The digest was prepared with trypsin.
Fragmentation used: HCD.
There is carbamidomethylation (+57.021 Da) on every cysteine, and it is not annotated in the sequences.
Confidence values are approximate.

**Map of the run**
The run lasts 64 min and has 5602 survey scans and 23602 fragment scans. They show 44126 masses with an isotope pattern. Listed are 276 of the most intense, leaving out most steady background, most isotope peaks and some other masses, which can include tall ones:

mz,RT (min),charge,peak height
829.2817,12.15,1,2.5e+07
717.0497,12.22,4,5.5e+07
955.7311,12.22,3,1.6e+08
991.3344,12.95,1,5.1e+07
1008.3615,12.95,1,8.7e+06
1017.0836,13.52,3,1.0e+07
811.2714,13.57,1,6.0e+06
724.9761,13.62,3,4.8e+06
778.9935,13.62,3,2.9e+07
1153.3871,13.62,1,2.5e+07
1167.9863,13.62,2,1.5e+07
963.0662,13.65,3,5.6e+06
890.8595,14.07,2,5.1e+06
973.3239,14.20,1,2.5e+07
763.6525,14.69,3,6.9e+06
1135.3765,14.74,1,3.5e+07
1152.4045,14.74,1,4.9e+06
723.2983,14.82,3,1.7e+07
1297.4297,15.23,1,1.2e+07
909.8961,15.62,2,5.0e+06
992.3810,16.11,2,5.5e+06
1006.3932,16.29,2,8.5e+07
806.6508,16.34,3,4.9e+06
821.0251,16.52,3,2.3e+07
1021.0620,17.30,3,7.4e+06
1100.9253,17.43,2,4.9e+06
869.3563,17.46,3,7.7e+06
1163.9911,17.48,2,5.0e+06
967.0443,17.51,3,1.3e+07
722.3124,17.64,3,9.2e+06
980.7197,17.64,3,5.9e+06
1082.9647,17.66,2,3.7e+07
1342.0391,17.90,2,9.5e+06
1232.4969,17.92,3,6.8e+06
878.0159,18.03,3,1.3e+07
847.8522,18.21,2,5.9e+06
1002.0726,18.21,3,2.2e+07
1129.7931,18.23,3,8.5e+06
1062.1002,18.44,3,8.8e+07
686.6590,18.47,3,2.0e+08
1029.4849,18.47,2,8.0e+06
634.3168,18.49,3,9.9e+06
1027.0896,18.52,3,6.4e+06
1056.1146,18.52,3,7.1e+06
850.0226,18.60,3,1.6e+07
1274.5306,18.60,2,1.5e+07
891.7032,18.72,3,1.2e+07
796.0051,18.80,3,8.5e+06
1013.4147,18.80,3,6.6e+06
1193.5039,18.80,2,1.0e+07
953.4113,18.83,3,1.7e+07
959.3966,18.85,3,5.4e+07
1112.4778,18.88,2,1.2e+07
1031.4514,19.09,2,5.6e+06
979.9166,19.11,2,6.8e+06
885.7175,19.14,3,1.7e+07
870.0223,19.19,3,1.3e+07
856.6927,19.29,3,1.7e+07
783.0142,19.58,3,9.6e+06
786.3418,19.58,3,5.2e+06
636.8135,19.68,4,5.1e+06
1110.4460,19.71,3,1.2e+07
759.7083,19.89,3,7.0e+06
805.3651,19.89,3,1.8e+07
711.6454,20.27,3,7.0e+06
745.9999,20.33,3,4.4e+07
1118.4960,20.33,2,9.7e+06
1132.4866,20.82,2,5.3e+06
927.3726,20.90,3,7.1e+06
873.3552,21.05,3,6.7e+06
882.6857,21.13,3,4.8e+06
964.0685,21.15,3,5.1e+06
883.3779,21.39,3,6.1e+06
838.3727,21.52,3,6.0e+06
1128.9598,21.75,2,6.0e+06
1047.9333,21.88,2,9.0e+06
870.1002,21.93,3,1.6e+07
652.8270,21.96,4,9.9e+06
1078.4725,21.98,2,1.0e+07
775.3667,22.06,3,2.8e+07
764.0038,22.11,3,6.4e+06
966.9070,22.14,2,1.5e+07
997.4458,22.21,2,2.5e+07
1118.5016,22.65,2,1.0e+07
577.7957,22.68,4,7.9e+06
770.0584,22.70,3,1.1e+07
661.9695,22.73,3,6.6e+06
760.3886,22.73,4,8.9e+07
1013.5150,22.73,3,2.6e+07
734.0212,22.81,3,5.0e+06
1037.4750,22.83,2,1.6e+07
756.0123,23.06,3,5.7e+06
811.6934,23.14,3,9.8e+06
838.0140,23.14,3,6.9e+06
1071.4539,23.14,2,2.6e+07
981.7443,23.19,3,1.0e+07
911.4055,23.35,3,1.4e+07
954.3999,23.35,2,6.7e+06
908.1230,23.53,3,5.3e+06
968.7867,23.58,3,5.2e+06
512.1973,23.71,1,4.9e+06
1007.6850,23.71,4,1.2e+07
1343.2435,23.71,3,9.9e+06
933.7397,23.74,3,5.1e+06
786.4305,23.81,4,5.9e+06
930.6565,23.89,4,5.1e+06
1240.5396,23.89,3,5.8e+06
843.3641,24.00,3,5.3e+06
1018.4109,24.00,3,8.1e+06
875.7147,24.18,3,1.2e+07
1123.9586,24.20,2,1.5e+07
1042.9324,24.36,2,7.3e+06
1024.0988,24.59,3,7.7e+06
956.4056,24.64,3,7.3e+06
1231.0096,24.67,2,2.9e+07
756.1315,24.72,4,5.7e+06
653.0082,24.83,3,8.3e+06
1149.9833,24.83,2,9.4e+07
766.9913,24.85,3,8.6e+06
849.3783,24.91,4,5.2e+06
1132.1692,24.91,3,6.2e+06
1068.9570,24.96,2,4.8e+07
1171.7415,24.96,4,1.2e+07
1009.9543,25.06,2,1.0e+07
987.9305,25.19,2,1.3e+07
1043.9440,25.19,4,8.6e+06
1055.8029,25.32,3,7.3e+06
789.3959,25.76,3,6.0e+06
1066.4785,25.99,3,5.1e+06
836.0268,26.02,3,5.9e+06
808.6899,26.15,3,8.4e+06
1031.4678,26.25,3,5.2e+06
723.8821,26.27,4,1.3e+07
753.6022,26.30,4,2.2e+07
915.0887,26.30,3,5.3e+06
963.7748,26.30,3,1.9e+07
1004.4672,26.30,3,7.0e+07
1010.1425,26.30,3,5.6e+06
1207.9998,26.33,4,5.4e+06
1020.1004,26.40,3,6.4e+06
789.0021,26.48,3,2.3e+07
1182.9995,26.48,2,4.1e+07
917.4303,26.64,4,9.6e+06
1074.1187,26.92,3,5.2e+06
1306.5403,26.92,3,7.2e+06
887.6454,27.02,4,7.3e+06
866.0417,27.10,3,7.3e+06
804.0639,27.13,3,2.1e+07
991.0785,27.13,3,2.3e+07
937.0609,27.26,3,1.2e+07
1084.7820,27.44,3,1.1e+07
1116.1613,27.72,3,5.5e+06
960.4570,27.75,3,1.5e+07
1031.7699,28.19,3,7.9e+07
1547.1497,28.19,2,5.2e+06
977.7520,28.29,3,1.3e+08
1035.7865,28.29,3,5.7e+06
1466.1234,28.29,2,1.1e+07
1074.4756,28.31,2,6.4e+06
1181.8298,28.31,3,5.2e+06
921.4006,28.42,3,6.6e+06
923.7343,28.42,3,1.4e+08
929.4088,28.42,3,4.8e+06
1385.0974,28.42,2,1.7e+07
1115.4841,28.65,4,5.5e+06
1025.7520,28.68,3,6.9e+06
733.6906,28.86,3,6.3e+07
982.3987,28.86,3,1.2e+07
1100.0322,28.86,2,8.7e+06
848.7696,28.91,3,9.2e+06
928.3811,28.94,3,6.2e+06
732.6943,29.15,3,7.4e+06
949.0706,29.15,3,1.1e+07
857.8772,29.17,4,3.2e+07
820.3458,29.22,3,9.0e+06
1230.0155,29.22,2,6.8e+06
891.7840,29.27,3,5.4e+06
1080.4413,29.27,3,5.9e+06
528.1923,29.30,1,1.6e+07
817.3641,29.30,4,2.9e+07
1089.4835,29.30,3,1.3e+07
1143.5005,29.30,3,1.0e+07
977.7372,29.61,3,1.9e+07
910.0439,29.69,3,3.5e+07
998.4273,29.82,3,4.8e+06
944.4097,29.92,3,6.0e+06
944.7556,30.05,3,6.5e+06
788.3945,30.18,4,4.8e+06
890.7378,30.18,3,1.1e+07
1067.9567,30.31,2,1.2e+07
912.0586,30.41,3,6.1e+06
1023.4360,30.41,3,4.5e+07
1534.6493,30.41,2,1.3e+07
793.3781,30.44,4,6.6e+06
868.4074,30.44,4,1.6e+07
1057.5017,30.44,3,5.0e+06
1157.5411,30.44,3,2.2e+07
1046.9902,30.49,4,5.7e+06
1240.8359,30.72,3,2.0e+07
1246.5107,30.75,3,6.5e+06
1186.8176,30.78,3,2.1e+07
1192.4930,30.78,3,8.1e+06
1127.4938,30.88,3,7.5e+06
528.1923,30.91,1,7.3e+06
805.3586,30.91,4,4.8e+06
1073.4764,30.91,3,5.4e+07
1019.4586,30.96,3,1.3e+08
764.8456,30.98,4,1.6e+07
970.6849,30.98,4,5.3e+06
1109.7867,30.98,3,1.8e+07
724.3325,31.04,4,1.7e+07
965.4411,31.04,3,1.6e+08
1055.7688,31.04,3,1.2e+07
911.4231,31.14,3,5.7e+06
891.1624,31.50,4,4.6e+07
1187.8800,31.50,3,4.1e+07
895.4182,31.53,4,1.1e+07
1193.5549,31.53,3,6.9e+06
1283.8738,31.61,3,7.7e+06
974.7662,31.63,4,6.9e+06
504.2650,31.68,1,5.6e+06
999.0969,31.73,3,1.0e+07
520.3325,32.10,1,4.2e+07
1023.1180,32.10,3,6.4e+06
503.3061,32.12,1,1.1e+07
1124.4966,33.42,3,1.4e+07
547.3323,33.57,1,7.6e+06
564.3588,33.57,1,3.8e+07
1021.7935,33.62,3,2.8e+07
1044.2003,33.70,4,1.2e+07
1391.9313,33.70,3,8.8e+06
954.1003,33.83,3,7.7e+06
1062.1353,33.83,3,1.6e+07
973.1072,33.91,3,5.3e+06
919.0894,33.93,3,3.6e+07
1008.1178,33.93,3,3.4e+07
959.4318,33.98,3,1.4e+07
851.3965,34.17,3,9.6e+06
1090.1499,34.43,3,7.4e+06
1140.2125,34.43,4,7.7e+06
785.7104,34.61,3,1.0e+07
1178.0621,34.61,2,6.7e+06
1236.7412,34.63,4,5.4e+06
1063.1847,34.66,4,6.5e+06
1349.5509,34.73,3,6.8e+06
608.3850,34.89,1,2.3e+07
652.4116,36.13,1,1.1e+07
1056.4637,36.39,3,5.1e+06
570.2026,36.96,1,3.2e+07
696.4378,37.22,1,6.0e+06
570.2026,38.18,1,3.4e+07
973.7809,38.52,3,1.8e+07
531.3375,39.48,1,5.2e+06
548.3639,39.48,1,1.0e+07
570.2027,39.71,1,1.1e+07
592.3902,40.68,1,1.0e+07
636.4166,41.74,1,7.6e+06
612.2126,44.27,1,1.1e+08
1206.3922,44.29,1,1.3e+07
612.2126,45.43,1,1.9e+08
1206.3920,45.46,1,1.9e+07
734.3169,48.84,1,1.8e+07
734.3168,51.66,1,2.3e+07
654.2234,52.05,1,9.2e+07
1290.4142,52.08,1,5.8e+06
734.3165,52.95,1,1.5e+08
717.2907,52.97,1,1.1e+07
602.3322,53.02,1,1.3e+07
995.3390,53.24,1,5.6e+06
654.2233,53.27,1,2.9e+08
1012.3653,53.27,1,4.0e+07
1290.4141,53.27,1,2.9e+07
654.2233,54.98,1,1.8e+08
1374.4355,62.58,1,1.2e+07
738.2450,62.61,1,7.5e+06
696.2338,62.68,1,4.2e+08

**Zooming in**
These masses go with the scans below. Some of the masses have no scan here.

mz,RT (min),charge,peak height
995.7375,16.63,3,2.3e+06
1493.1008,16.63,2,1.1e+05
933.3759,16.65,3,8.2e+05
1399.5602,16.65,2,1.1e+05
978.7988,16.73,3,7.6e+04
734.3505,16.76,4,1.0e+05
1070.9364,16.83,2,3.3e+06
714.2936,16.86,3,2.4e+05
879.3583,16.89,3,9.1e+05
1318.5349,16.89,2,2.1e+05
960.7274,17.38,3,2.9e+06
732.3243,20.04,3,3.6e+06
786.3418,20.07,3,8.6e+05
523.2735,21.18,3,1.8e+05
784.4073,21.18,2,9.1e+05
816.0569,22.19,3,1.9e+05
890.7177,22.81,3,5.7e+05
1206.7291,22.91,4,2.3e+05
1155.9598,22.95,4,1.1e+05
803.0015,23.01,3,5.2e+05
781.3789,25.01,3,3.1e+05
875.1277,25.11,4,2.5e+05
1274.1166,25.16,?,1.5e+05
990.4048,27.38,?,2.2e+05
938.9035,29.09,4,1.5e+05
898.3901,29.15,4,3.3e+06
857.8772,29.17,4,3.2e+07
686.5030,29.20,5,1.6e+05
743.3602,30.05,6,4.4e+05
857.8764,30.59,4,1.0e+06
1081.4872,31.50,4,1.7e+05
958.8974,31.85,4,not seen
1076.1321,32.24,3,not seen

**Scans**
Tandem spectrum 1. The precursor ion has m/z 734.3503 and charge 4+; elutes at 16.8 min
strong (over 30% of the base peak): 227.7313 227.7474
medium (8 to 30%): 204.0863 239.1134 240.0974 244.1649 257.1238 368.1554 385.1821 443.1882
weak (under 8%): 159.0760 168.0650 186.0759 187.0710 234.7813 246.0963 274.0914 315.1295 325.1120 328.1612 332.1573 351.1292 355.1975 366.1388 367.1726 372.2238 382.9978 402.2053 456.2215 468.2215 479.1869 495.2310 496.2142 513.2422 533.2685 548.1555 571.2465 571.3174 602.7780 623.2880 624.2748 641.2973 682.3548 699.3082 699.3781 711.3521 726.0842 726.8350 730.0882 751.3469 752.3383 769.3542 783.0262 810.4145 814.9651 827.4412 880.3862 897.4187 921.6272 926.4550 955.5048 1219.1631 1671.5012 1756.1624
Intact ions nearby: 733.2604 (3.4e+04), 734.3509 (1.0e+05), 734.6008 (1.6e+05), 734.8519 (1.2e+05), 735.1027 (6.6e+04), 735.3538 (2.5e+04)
Leading candidate: DAQQQQQQQQQQQQQQQQQAQQPK - very high, 99%
Fragment ions:
* 159.0760 = a2
* 187.0710 = b2
* 244.1649 = y2
* 315.1295 = b3
* 328.1612 = int(AQQ)
* 355.1975 = y3-NH3
* 372.2238 = y3
* 385.1821 = int(QQQ)
* 443.1882 = b4
* 456.2215 = int(AQQQ)
* 513.2422 = int(QQQQ)
* 571.2465 = b5
* 571.3174 = y5
* 682.3548 = y6-NH3
* 699.3082 = b6
* 699.3781 = y6
* 730.0882 = precursor-NH3++++
* 810.4145 = y7-NH3
* 827.4412 = y7
* 926.4550 = y15++

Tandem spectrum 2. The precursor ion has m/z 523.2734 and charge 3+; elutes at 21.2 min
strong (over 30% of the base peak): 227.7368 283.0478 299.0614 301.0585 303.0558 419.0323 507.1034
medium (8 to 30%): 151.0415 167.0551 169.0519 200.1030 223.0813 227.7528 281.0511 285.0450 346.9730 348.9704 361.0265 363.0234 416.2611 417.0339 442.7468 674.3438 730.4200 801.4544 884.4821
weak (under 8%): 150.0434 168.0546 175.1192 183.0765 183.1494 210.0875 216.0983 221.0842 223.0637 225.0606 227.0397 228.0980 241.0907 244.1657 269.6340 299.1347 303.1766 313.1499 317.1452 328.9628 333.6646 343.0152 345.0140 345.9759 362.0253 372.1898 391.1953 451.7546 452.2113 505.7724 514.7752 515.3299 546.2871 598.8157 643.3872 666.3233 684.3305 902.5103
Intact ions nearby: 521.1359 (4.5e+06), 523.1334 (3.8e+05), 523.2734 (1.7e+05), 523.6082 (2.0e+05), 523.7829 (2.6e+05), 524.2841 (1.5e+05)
Leading candidate: AQATPSQPLQSSQPK - high, 90%
Fragment ions:
* 183.0765 = b2-NH3
* 200.1030 = b2
* 244.1657 = y2
* 372.1898 = b4
* 442.7468 = y8++
* 452.2113 = b5-NH3
* 546.2871 = y5
* 598.8157 = y11++
* 666.3233 = b7-H2O
* 674.3438 = y6
* 684.3305 = b7
* 884.4821 = y8
Likely interfering peptide: GSTASQVLQR/2 at m/z 523.78, with y1 175.1192, y2 303.1766, b4 317.1452, y3 416.2611, y4 515.3299, y5 643.3872, y6 730.4200, y7 801.4544, y8 902.5103

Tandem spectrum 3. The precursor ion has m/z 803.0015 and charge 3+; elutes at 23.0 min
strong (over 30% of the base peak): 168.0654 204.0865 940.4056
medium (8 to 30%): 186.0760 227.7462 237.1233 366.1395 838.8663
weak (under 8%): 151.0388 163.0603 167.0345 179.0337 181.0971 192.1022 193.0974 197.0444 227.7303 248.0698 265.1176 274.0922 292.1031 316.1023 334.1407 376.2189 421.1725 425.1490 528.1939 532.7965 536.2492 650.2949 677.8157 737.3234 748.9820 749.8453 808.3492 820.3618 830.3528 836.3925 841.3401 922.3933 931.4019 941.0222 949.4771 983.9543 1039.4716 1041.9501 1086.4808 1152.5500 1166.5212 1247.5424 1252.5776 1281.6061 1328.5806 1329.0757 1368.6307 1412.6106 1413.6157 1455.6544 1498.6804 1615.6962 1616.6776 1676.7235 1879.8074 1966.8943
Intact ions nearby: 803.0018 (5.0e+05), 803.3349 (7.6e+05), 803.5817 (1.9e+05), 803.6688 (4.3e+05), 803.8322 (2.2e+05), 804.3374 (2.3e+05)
Leading candidate: TYCSSELVSNCTQK, glycosylated (about 730 Da of glycan, composition uncertain) - high, 90%
Fragment ions:
* 168.0654 = oxonium HexNAc-2H2O
* 186.0760 = oxonium HexNAc-H2O
* 204.0865 = oxonium HexNAc
* 237.1233 = a2
* 248.0698 = int(CS)
* 265.1176 = b2
* 366.1395 = oxonium HexHexNAc
* 376.2189 = y3
* 425.1490 = b3
* 528.1939 = oxonium Hex2HexNAc
* 536.2492 = y4
* 650.2949 = y5
* 737.3234 = y6
* 748.9820 = Y3+++
* 836.3925 = y7
* 838.8663 = Y0++
* 841.3401 = b7
* 922.3933 = b8-H2O
* 940.4056 = b8
* 949.4771 = y8
* 1041.9501 = Y2++
* 1252.5776 = y11
* 1412.6106 = y12
* 1413.6157 = y12 13C
* 1676.7235 = Y0
* 1879.8074 = Y1

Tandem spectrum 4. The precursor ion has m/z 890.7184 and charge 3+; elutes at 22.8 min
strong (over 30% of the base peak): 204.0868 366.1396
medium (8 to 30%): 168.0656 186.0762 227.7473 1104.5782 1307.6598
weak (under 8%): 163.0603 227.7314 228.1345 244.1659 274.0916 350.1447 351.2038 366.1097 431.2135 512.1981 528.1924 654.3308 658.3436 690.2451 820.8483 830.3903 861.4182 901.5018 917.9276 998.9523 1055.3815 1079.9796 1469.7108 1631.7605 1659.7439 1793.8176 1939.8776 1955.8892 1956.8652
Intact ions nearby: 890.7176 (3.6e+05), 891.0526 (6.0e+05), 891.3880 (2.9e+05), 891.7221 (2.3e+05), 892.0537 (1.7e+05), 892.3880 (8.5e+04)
Leading candidate: LN(+1768.64)LTTDPK - high, 90%
Fragment ions:
* 168.0656 = oxonium HexNAc-2H2O
* 186.0762 = oxonium HexNAc-H2O
* 204.0868 = oxonium HexNAc
* 228.1345 = b2
* 244.1659 = y2
* 366.1396 = oxonium HexHexNAc
* 431.2135 = int(LTTD)
* 512.1981 = oxonium HexHexNAcFuc
* 528.1924 = oxonium Hex2HexNAc
* 654.3308 = Y2++
* 658.3436 = b6
* 901.5018 = Y0
* 1104.5782 = Y1
* 1307.6598 = Y2
* 1469.7108 = Y3
* 1631.7605 = Y4
* 1793.8176 = Y5

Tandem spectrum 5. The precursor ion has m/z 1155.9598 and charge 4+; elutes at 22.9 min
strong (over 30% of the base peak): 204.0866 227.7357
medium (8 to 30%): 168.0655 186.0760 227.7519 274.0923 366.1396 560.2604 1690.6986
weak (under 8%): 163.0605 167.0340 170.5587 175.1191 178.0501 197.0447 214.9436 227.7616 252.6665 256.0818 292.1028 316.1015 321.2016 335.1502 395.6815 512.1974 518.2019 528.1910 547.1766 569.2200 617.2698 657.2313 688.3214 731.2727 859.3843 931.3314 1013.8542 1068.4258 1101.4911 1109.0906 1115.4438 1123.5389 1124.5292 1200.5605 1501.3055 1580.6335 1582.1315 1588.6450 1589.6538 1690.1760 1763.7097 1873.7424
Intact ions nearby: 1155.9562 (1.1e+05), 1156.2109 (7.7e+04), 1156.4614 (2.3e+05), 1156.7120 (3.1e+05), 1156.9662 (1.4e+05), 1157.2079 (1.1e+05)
Leading candidate: CTQQVCAGYCANNSTCTVNQGNQPQCR, glycosylated (about 1445 Da of glycan, composition uncertain) - high, 90%
Fragment ions:
* 168.0655 = oxonium HexNAc-2H2O
* 175.1191 = y1
* 186.0760 = oxonium HexNAc-H2O
* 204.0866 = oxonium HexNAc
* 335.1502 = y2
* 366.1396 = oxonium HexHexNAc
* 512.1974 = oxonium HexHexNAcFuc
* 518.2019 = b4
* 528.1910 = oxonium Hex2HexNAc
* 560.2604 = y4
* 617.2698 = b5
* 688.3214 = y5
* 859.3843 = y7
* 1068.4258 = b9
* 1101.4911 = y9
* 1200.5605 = y10
* 1588.6450 = Y0++
* 1690.1760 = Y1++

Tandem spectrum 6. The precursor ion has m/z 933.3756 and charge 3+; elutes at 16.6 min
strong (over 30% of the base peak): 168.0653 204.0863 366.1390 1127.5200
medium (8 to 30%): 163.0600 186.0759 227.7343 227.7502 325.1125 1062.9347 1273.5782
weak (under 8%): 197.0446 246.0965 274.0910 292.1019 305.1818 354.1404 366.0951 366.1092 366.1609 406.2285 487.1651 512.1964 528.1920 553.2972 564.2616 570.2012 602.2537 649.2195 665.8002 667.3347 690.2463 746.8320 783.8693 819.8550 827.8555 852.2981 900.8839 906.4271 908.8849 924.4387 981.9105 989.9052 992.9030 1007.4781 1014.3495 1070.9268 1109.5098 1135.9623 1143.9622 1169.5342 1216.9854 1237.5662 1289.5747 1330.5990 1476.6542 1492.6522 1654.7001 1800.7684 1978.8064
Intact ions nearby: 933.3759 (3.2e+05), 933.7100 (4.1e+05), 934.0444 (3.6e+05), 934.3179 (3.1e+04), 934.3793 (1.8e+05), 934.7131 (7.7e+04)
Leading candidate: EQNFTSAK carrying about 1874 Da of N-glycan of unsettled composition - high, 90%
Fragment ions:
* 168.0653 = oxonium HexNAc-2H2O
* 186.0759 = oxonium HexNAc-H2O
* 204.0863 = oxonium HexNAc
* 305.1818 = y3
* 354.1404 = b3-H2O
* 366.1390 = oxonium HexHexNAc
* 406.2285 = y4
* 512.1964 = oxonium HexHexNAcFuc
* 528.1920 = oxonium Hex2HexNAc
* 553.2972 = y5
* 564.2616 = Y1++
* 602.2537 = b5-H2O
* 665.8002 = Y2++
* 667.3347 = y6
* 746.8320 = Y3++
* 827.8555 = Y4++
* 908.8849 = Y5++
* 924.4387 = Y0
* 1127.5200 = Y1
* 1273.5782 = Y1+Fuc
* 1330.5990 = Y2
* 1476.6542 = Y2+Fuc
* 1492.6522 = Y3
* 1654.7001 = Y4

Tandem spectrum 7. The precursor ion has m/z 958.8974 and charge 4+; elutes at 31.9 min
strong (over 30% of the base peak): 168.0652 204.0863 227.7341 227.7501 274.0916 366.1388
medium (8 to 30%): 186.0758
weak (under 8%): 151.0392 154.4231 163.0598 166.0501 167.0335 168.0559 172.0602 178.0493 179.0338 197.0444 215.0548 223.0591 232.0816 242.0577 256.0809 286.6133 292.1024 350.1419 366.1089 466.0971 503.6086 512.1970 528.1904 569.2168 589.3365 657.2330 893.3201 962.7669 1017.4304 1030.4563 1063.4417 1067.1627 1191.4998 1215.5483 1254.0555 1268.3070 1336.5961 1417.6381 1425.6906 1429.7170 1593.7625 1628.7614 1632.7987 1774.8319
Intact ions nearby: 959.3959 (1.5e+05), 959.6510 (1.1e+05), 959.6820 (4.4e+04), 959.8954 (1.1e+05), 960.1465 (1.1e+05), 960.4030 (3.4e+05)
Leading candidate: no peptide assigned

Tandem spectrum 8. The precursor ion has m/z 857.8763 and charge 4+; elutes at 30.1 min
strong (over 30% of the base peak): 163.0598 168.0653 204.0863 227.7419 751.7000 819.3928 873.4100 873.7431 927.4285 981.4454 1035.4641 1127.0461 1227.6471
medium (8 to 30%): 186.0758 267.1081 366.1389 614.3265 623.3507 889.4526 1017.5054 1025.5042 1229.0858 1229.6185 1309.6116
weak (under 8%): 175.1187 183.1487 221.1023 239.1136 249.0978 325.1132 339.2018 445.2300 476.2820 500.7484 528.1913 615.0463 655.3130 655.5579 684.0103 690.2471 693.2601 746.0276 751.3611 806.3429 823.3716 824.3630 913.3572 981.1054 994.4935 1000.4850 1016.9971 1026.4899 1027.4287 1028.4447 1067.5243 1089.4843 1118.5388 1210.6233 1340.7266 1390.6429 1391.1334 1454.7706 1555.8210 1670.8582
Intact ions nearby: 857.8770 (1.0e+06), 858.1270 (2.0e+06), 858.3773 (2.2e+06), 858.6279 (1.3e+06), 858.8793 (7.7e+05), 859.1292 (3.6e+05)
Leading candidate: HEN(+1378.48)NTNLPIQHEFSLTR - high, 90%
Fragment ions:
* 168.0653 = oxonium HexNAc-2H2O
* 175.1187 = y1
* 186.0758 = oxonium HexNAc-H2O
* 204.0863 = oxonium HexNAc
* 239.1136 = a2
* 249.0978 = b2-H2O
* 267.1081 = b2
* 339.2018 = int(PIQ)
* 366.1389 = oxonium HexHexNAc
* 445.2300 = y7++
* 476.2820 = y4
* 500.7484 = y8-NH3++
* 528.1913 = oxonium Hex2HexNAc
* 614.3265 = y10++
* 623.3507 = y5
* 655.3130 = Y3++++
* 655.5579 = Y3++++ 13C
* 684.0103 = Y0+++
* 693.2601 = b6-NH3
* 751.7000 = Y1+++
* 806.3429 = b7-NH3
* 819.3928 = Y2+++
* 823.3716 = b7
* 873.4100 = Y3+++
* 873.7431 = Y3+++ 13C
* 889.4526 = y7
* 927.4285 = Y4+++
* 981.4454 = Y5+++
* 1000.4850 = y8-NH3
* 1017.5054 = y8
* 1025.5042 = Y0++
* 1127.0461 = Y1++
* 1210.6233 = y10-NH3
* 1227.6471 = y10
* 1309.6116 = Y3++
* 1340.7266 = y11
* 1390.6429 = Y4++
* 1391.1334 = Y4++ 13C
* 1454.7706 = y12
* 1555.8210 = y13

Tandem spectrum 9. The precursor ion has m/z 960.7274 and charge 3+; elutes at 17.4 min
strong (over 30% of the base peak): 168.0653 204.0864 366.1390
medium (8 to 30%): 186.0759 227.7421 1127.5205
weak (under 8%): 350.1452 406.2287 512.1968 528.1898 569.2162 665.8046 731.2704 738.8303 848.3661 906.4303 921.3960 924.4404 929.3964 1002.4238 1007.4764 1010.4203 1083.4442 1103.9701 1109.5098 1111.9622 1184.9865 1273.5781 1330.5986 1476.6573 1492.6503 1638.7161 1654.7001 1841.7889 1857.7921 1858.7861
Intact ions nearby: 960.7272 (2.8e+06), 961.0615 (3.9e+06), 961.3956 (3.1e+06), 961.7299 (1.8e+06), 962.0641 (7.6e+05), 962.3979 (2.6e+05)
Leading candidate: no confident match

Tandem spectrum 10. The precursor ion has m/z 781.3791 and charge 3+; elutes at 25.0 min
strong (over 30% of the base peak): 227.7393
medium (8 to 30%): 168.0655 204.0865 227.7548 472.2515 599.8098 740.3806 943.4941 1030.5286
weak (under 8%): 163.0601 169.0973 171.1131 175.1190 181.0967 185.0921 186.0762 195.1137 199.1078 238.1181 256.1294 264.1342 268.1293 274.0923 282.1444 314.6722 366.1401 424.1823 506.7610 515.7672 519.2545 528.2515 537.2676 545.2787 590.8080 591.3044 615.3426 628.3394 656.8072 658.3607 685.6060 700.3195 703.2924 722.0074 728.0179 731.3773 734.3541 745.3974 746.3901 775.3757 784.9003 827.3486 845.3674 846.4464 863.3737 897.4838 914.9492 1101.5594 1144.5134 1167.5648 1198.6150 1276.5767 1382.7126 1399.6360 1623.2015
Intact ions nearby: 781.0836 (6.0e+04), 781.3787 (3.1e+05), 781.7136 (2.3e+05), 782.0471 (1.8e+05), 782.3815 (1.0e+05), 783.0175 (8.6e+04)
Leading candidate: AAPTSSSSSSPPSPASPTSLNQGAR - high, 90%
Fragment ions:
* 175.1190 = y1
* 238.1181 = int(SPA-H2O)
* 256.1294 = int(SPA)
* 264.1342 = int(SPP-H2O)
* 282.1444 = int(SPP)
* 472.2515 = y9++
* 506.7610 = y10-H2O++
* 515.7672 = y10++
* 528.2515 = y5-NH3
* 537.2676 = int(PPSPAS)
* 545.2787 = y5
* 590.8080 = y12-H2O++
* 591.3044 = y12-NH3++
* 599.8098 = y12++
* 658.3607 = y6
* 731.3773 = y15-H2O++
* 740.3806 = y15++
* 745.3974 = y7
* 775.3757 = precursor-H2O+++
* 845.3674 = b10-H2O
* 846.4464 = y8
* 863.3737 = b10
* 943.4941 = y9
* 1030.5286 = y10
* 1101.5594 = y11
* 1144.5134 = b13
* 1198.6150 = y12
* 1382.7126 = y14
* 1399.6360 = b16

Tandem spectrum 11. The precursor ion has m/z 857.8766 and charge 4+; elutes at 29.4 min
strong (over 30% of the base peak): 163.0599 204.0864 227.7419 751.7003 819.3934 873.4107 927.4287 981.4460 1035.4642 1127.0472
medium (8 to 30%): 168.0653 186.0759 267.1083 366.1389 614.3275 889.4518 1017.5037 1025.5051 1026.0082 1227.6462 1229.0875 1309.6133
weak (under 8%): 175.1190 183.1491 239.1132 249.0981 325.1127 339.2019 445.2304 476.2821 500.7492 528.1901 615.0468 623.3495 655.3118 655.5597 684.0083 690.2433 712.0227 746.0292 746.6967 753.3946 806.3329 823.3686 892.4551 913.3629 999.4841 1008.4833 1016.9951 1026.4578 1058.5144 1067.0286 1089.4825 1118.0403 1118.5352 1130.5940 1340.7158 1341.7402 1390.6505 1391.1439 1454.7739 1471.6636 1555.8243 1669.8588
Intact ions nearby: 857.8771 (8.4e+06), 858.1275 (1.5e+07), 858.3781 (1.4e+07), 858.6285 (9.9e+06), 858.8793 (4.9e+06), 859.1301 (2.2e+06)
Leading candidate: HEN(+1378.48)NTNLPIQHEFSLTR - high, 90%
Fragment ions:
* 168.0653 = oxonium HexNAc-2H2O
* 175.1190 = y1
* 186.0759 = oxonium HexNAc-H2O
* 204.0864 = oxonium HexNAc
* 239.1132 = a2
* 249.0981 = b2-H2O
* 267.1083 = b2
* 339.2019 = int(PIQ)
* 366.1389 = oxonium HexHexNAc
* 445.2304 = y7++
* 476.2821 = y4
* 500.7492 = y8-NH3++
* 528.1901 = oxonium Hex2HexNAc
* 614.3275 = y10++
* 623.3495 = y5
* 655.3118 = Y3++++
* 655.5597 = Y3++++ 13C
* 684.0083 = Y0+++
* 751.7003 = Y1+++
* 819.3934 = Y2+++
* 823.3686 = b7
* 873.4107 = Y3+++
* 889.4518 = y7
* 892.4551 = y15++
* 927.4287 = Y4+++
* 981.4460 = Y5+++
* 1017.5037 = y8
* 1025.5051 = Y0++
* 1026.0082 = Y0++ 13C
* 1127.0472 = Y1++
* 1130.5940 = y9
* 1227.6462 = y10
* 1309.6133 = Y3++
* 1390.6505 = Y4++
* 1391.1439 = Y4++ 13C
* 1454.7739 = y12
* 1471.6636 = Y5++
* 1555.8243 = y13
* 1669.8588 = y14

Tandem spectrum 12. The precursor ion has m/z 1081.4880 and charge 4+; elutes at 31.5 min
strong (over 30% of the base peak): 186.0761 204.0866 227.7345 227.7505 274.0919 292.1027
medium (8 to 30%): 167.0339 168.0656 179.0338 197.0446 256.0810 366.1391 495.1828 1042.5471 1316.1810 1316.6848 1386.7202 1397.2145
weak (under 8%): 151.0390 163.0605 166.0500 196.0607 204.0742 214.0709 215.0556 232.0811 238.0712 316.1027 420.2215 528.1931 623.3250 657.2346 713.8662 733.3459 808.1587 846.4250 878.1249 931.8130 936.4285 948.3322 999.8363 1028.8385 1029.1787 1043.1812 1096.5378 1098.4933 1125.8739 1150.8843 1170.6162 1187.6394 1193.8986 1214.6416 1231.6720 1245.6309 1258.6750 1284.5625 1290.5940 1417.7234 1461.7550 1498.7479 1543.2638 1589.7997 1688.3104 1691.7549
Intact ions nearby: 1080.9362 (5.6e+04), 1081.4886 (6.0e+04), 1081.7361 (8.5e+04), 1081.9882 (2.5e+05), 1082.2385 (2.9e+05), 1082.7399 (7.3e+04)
Leading candidate: no confident match

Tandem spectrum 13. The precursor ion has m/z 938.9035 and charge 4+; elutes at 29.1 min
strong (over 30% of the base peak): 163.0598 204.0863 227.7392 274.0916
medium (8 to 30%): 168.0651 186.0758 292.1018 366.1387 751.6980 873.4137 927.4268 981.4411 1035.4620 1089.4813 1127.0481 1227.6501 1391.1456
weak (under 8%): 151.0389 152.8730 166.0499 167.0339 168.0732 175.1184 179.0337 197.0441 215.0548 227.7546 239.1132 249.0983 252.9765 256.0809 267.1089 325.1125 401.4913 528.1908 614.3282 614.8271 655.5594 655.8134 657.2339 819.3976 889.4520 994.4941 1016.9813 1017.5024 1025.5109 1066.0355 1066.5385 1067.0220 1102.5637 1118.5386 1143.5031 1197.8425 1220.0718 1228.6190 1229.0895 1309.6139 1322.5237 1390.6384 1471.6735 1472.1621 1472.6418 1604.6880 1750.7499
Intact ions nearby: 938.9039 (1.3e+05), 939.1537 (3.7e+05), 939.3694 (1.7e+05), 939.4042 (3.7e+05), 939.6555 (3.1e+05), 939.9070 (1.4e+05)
Leading candidate: HENNTNLPIQHEFSLTR with an N-glycan of about 1703 Da, composition not settled - high, 90%
Fragment ions:
* 168.0651 = oxonium HexNAc-2H2O
* 175.1184 = y1
* 186.0758 = oxonium HexNAc-H2O
* 204.0863 = oxonium HexNAc
* 239.1132 = a2
* 249.0983 = b2-H2O
* 267.1089 = b2
* 366.1387 = oxonium HexHexNAc
* 528.1908 = oxonium Hex2HexNAc
* 614.3282 = y10++
* 614.8271 = y10++ 13C
* 751.6980 = Y1+++
* 819.3976 = Y2+++
* 873.4137 = Y3+++
* 889.4520 = y7
* 927.4268 = Y4+++
* 981.4411 = Y5+++
* 1017.5024 = y8
* 1025.5109 = Y0++
* 1127.0481 = Y1++
* 1227.6501 = y10
* 1309.6139 = Y3++
* 1390.6384 = Y4++
* 1391.1456 = Y4++ 13C
* 1471.6735 = Y5++

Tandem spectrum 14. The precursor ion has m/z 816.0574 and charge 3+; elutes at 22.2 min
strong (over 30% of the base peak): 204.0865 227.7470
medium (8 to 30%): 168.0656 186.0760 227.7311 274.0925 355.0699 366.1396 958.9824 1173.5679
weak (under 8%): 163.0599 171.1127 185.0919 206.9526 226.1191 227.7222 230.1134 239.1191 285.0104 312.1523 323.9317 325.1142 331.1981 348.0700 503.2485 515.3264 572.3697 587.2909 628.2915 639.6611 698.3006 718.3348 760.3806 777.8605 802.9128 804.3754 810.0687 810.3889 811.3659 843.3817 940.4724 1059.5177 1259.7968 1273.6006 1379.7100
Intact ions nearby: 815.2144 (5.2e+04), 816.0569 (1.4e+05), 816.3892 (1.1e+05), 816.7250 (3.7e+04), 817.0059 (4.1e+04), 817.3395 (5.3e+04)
Leading candidate: TQEKPEGTETTAPTTNGSLGDPSK - low, 60%
Fragment ions:
* 230.1134 = b2
* 331.1981 = y3
* 503.2485 = y5
* 587.2909 = y12++
* 628.2915 = b12-H2O++
* 760.3806 = y8
* 777.8605 = b15-H2O++
* 810.0687 = precursor-H2O+++
* 810.3889 = precursor-NH3+++
* 1173.5679 = y12
* 1273.6006 = b12

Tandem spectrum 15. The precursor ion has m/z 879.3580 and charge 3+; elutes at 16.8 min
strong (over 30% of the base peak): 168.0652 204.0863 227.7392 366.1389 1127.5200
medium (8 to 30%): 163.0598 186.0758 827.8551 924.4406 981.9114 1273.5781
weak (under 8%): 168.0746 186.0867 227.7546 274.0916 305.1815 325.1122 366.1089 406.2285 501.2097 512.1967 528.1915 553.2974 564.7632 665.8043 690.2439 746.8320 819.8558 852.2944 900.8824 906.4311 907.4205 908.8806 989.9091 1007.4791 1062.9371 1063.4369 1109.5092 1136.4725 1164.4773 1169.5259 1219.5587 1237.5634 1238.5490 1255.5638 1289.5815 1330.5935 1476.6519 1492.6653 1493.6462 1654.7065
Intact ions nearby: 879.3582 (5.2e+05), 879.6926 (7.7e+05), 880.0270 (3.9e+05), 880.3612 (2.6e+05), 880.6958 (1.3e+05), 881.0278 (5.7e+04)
Leading candidate: EQNFTSAK with an N-glycan of about 1712 Da, composition not settled - high, 90%
Fragment ions:
* 168.0652 = oxonium HexNAc-2H2O
* 186.0758 = oxonium HexNAc-H2O
* 204.0863 = oxonium HexNAc
* 305.1815 = y3
* 366.1389 = oxonium HexHexNAc
* 406.2285 = y4
* 501.2097 = b4-H2O
* 512.1967 = oxonium HexHexNAcFuc
* 528.1915 = oxonium Hex2HexNAc
* 553.2974 = y5
* 665.8043 = Y2++
* 746.8320 = Y3++
* 827.8551 = Y4++
* 908.8806 = Y5++
* 924.4406 = Y0
* 1127.5200 = Y1
* 1273.5781 = Y1+Fuc
* 1330.5935 = Y2
* 1476.6519 = Y2+Fuc
* 1492.6653 = Y3
* 1654.7065 = Y4

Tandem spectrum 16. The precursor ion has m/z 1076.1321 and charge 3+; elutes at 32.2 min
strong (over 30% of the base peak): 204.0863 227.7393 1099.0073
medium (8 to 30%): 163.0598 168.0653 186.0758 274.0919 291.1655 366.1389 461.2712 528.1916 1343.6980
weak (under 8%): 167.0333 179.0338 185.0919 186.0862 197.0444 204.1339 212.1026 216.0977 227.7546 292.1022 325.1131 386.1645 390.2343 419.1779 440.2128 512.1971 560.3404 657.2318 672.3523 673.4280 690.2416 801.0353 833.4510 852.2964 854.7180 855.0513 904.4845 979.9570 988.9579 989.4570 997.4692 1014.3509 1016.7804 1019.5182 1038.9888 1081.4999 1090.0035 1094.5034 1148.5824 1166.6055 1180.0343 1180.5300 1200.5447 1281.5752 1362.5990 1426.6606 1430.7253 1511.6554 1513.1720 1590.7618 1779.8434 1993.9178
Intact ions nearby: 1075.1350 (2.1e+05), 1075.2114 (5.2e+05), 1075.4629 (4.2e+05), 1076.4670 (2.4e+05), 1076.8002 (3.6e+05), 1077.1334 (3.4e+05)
Leading candidate: SPNLSSQTSPERK with an N-glycan of about 1794 Da, composition not settled, taking the precursor as the M+2 isotope peak - high, 90%
Fragment ions:
* 168.0653 = oxonium HexNAc-2H2O
* 185.0919 = b2
* 186.0758 = oxonium HexNAc-H2O
* 204.0863 = oxonium HexNAc
* 212.1026 = int(PN)
* 216.0977 = int(SQ)
* 366.1389 = oxonium HexHexNAc
* 512.1971 = oxonium HexHexNAcFuc
* 528.1916 = oxonium Hex2HexNAc
* 672.3523 = y12++
* 1019.5182 = y9
* 1343.6980 = y12
* 1430.7253 = Y0
* 1779.8434 = Y1+Fuc

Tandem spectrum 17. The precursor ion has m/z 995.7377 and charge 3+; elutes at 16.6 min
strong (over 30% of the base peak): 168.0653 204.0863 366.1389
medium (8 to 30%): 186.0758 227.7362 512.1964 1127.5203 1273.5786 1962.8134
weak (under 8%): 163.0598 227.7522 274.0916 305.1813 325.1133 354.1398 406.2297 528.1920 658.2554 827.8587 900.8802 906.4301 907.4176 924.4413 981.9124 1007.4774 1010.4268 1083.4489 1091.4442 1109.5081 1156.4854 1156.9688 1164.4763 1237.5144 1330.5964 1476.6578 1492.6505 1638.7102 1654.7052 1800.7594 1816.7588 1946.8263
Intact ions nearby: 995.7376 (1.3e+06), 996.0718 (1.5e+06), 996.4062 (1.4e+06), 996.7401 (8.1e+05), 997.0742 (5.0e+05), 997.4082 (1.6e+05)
Leading candidate: EQNFTSAK plus an N-glycan near 2061 Da; its composition is open - high, 90%
Fragment ions:
* 168.0653 = oxonium HexNAc-2H2O
* 186.0758 = oxonium HexNAc-H2O
* 204.0863 = oxonium HexNAc
* 305.1813 = y3
* 354.1398 = b3-H2O
* 366.1389 = oxonium HexHexNAc
* 406.2297 = y4
* 512.1964 = oxonium HexHexNAcFuc
* 528.1920 = oxonium Hex2HexNAc
* 827.8587 = Y4++
* 924.4413 = Y0
* 1127.5203 = Y1
* 1273.5786 = Y1+Fuc
* 1330.5964 = Y2
* 1476.6578 = Y2+Fuc
* 1492.6505 = Y3
* 1654.7052 = Y4
* 1816.7588 = Y5

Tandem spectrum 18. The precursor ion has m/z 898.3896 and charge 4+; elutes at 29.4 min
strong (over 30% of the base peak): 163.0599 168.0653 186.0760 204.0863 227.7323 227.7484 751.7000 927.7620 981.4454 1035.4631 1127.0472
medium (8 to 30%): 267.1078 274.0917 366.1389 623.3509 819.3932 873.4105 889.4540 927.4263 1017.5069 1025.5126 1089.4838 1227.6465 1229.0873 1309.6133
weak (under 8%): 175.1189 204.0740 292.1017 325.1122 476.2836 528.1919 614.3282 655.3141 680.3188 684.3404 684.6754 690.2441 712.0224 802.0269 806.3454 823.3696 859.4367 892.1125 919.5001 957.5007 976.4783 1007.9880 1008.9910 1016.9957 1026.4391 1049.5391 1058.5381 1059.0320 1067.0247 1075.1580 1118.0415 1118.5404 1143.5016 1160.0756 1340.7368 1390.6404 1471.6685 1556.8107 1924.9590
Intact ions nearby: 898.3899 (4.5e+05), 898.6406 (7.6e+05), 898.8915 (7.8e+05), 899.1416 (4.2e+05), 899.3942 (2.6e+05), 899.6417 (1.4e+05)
Leading candidate: HENNTNLPIQHEFSLTR, glycosylated (about 1541 Da of glycan, composition uncertain) - high, 90%
Fragment ions:
* 168.0653 = oxonium HexNAc-2H2O
* 175.1189 = y1
* 186.0760 = oxonium HexNAc-H2O
* 204.0863 = oxonium HexNAc
* 267.1078 = b2
* 366.1389 = oxonium HexHexNAc
* 476.2836 = y4
* 528.1919 = oxonium Hex2HexNAc
* 614.3282 = y10++
* 623.3509 = y5
* 655.3141 = Y3++++
* 751.7000 = Y1+++
* 806.3454 = b7-NH3
* 819.3932 = Y2+++
* 823.3696 = b7
* 873.4105 = Y3+++
* 889.4540 = y7
* 927.4263 = Y4+++
* 927.7620 = Y4+++ 13C
* 981.4454 = Y5+++
* 1017.5069 = y8
* 1025.5126 = Y0++
* 1127.0472 = Y1++
* 1227.6465 = y10
* 1309.6133 = Y3++
* 1340.7368 = y11
* 1390.6404 = Y4++
* 1471.6685 = Y5++

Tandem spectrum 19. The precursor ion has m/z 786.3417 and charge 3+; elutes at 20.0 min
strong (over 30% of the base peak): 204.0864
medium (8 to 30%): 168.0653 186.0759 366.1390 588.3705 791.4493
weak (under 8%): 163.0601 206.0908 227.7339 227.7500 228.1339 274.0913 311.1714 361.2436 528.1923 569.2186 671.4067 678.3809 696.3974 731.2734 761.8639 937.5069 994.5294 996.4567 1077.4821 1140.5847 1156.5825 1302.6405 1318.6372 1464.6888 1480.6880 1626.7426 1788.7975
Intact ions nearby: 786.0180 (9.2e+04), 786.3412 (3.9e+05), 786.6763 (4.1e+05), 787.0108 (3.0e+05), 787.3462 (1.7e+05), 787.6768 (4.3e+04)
Leading candidate: unidentified

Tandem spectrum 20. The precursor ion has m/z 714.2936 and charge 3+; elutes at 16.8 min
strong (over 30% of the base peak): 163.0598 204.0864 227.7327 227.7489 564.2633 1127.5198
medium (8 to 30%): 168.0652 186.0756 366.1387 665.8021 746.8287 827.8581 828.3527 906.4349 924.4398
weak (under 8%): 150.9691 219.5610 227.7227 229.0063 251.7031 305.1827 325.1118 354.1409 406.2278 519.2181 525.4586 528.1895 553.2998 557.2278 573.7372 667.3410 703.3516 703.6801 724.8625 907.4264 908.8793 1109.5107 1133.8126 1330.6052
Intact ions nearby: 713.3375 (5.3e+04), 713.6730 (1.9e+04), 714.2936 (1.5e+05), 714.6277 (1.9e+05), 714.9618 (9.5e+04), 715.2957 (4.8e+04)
Leading candidate: EQN(+1216.42)FTSAK - high, 90%
Fragment ions:
* 168.0652 = oxonium HexNAc-2H2O
* 186.0756 = oxonium HexNAc-H2O
* 204.0864 = oxonium HexNAc
* 305.1827 = y3
* 354.1409 = b3-H2O
* 366.1387 = oxonium HexHexNAc
* 406.2278 = y4
* 519.2181 = b4
* 528.1895 = oxonium Hex2HexNAc
* 553.2998 = y5
* 564.2633 = Y1++
* 665.8021 = Y2++
* 667.3410 = y6
* 746.8287 = Y3++
* 827.8581 = Y4++
* 828.3527 = Y4++ 13C
* 908.8793 = Y5++
* 924.4398 = Y0
* 1127.5198 = Y1
* 1330.6052 = Y2

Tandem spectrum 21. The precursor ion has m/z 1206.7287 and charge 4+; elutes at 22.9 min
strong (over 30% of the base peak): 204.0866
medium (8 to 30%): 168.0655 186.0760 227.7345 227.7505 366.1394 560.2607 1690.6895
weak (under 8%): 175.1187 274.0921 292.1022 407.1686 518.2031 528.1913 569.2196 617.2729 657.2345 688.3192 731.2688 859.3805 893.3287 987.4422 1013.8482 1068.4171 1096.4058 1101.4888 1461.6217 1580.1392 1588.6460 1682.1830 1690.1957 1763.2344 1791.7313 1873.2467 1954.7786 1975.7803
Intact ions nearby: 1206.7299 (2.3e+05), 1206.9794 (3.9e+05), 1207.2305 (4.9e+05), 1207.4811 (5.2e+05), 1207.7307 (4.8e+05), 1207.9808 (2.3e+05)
Leading candidate: CTQQVCAGYCANNSTCTVNQGNQPQCR carrying about 1648 Da of N-glycan of unsettled composition - high, 90%
Fragment ions:
* 168.0655 = oxonium HexNAc-2H2O
* 175.1187 = y1
* 186.0760 = oxonium HexNAc-H2O
* 204.0866 = oxonium HexNAc
* 366.1394 = oxonium HexHexNAc
* 518.2031 = b4
* 528.1913 = oxonium Hex2HexNAc
* 560.2607 = y4
* 617.2729 = b5
* 688.3192 = y5
* 859.3805 = y7
* 987.4422 = y8
* 1068.4171 = b9
* 1101.4888 = y9
* 1461.6217 = y12
* 1588.6460 = Y0++
* 1690.1957 = Y1++
* 1690.6895 = Y1++ 13C
* 1763.2344 = Y1+Fuc++
* 1791.7313 = Y2++

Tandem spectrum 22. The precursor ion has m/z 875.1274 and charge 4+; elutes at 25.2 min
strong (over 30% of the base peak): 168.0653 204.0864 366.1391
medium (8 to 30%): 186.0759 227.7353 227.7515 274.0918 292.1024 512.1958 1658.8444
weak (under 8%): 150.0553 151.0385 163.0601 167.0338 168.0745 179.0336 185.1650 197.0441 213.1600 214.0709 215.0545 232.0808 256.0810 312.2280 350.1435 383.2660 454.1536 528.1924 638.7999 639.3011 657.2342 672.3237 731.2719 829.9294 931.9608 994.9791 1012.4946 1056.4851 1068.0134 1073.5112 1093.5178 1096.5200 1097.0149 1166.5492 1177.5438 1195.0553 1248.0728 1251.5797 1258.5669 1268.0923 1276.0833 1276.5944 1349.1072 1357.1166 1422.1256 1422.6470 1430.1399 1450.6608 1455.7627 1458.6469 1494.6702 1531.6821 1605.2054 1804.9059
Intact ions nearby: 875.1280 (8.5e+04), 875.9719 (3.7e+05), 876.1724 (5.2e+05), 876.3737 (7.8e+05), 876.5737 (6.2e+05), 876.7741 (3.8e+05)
Leading candidate: unknown

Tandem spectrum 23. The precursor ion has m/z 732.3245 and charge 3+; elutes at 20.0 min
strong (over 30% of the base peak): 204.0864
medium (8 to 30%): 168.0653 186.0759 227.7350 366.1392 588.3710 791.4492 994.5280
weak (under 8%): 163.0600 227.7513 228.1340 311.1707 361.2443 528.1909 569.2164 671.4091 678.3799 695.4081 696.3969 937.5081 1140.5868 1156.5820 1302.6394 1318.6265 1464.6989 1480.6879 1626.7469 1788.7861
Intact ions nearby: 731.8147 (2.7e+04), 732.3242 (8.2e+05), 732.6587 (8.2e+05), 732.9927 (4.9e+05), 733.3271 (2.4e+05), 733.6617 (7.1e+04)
Leading candidate: none found

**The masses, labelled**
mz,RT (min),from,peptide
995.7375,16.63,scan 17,EQNFTSAK carrying about 2061 Da of N-glycan of unsettled composition
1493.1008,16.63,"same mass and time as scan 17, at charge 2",EQNFTSAK plus an N-glycan near 2061 Da; its composition is open
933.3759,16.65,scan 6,EQNFTSAK carrying about 1874 Da of N-glycan of unsettled composition
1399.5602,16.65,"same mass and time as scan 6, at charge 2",EQNFTSAK plus an N-glycan near 1874 Da; its composition is open
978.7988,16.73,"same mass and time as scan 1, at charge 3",DAQQQQQQQQQQQQQQQQQAQQPK
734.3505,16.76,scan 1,DAQQQQQQQQQQQQQQQQQAQQPK
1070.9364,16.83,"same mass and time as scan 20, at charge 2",EQN(+1216.42)FTSAK
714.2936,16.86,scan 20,EQN(+1216.42)FTSAK
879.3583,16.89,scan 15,EQNFTSAK plus an N-glycan near 1712 Da; its composition is open
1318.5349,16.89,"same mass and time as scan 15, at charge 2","EQNFTSAK with an N-glycan of about 1712 Da, composition not settled"
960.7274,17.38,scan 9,unlabelled
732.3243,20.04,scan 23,unlabelled
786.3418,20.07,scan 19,unlabelled
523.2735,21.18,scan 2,AQATPSQPLQSSQPK
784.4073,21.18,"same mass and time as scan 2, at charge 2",AQATPSQPLQSSQPK
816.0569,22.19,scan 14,TQEKPEGTETTAPTTNGSLGDPSK (uncertain)
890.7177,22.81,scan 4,LN(+1768.64)LTTDPK
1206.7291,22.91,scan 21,CTQQVCAGYCANNSTCTVNQGNQPQCR plus an N-glycan near 1648 Da; its composition is open
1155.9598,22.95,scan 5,CTQQVCAGYCANNSTCTVNQGNQPQCR plus an N-glycan near 1445 Da; its composition is open
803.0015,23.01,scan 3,"TYCSSELVSNCTQK with an N-glycan of about 730 Da, composition not settled"
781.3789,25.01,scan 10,AAPTSSSSSSPPSPASPTSLNQGAR
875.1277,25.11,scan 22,unlabelled
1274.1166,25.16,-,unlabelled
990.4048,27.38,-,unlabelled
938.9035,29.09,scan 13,HENNTNLPIQHEFSLTR plus an N-glycan near 1703 Da; its composition is open
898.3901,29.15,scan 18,HENNTNLPIQHEFSLTR plus an N-glycan near 1541 Da; its composition is open
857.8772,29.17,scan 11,HEN(+1378.48)NTNLPIQHEFSLTR
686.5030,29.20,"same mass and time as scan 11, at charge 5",HEN(+1378.48)NTNLPIQHEFSLTR
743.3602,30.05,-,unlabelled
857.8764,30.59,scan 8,HEN(+1378.48)NTNLPIQHEFSLTR
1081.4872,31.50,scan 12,unlabelled
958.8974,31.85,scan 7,unlabelled
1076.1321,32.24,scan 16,"SPNLSSQTSPERK, glycosylated (about 1794 Da of glycan, composition uncertain), taking the precursor as the M+2 isotope peak"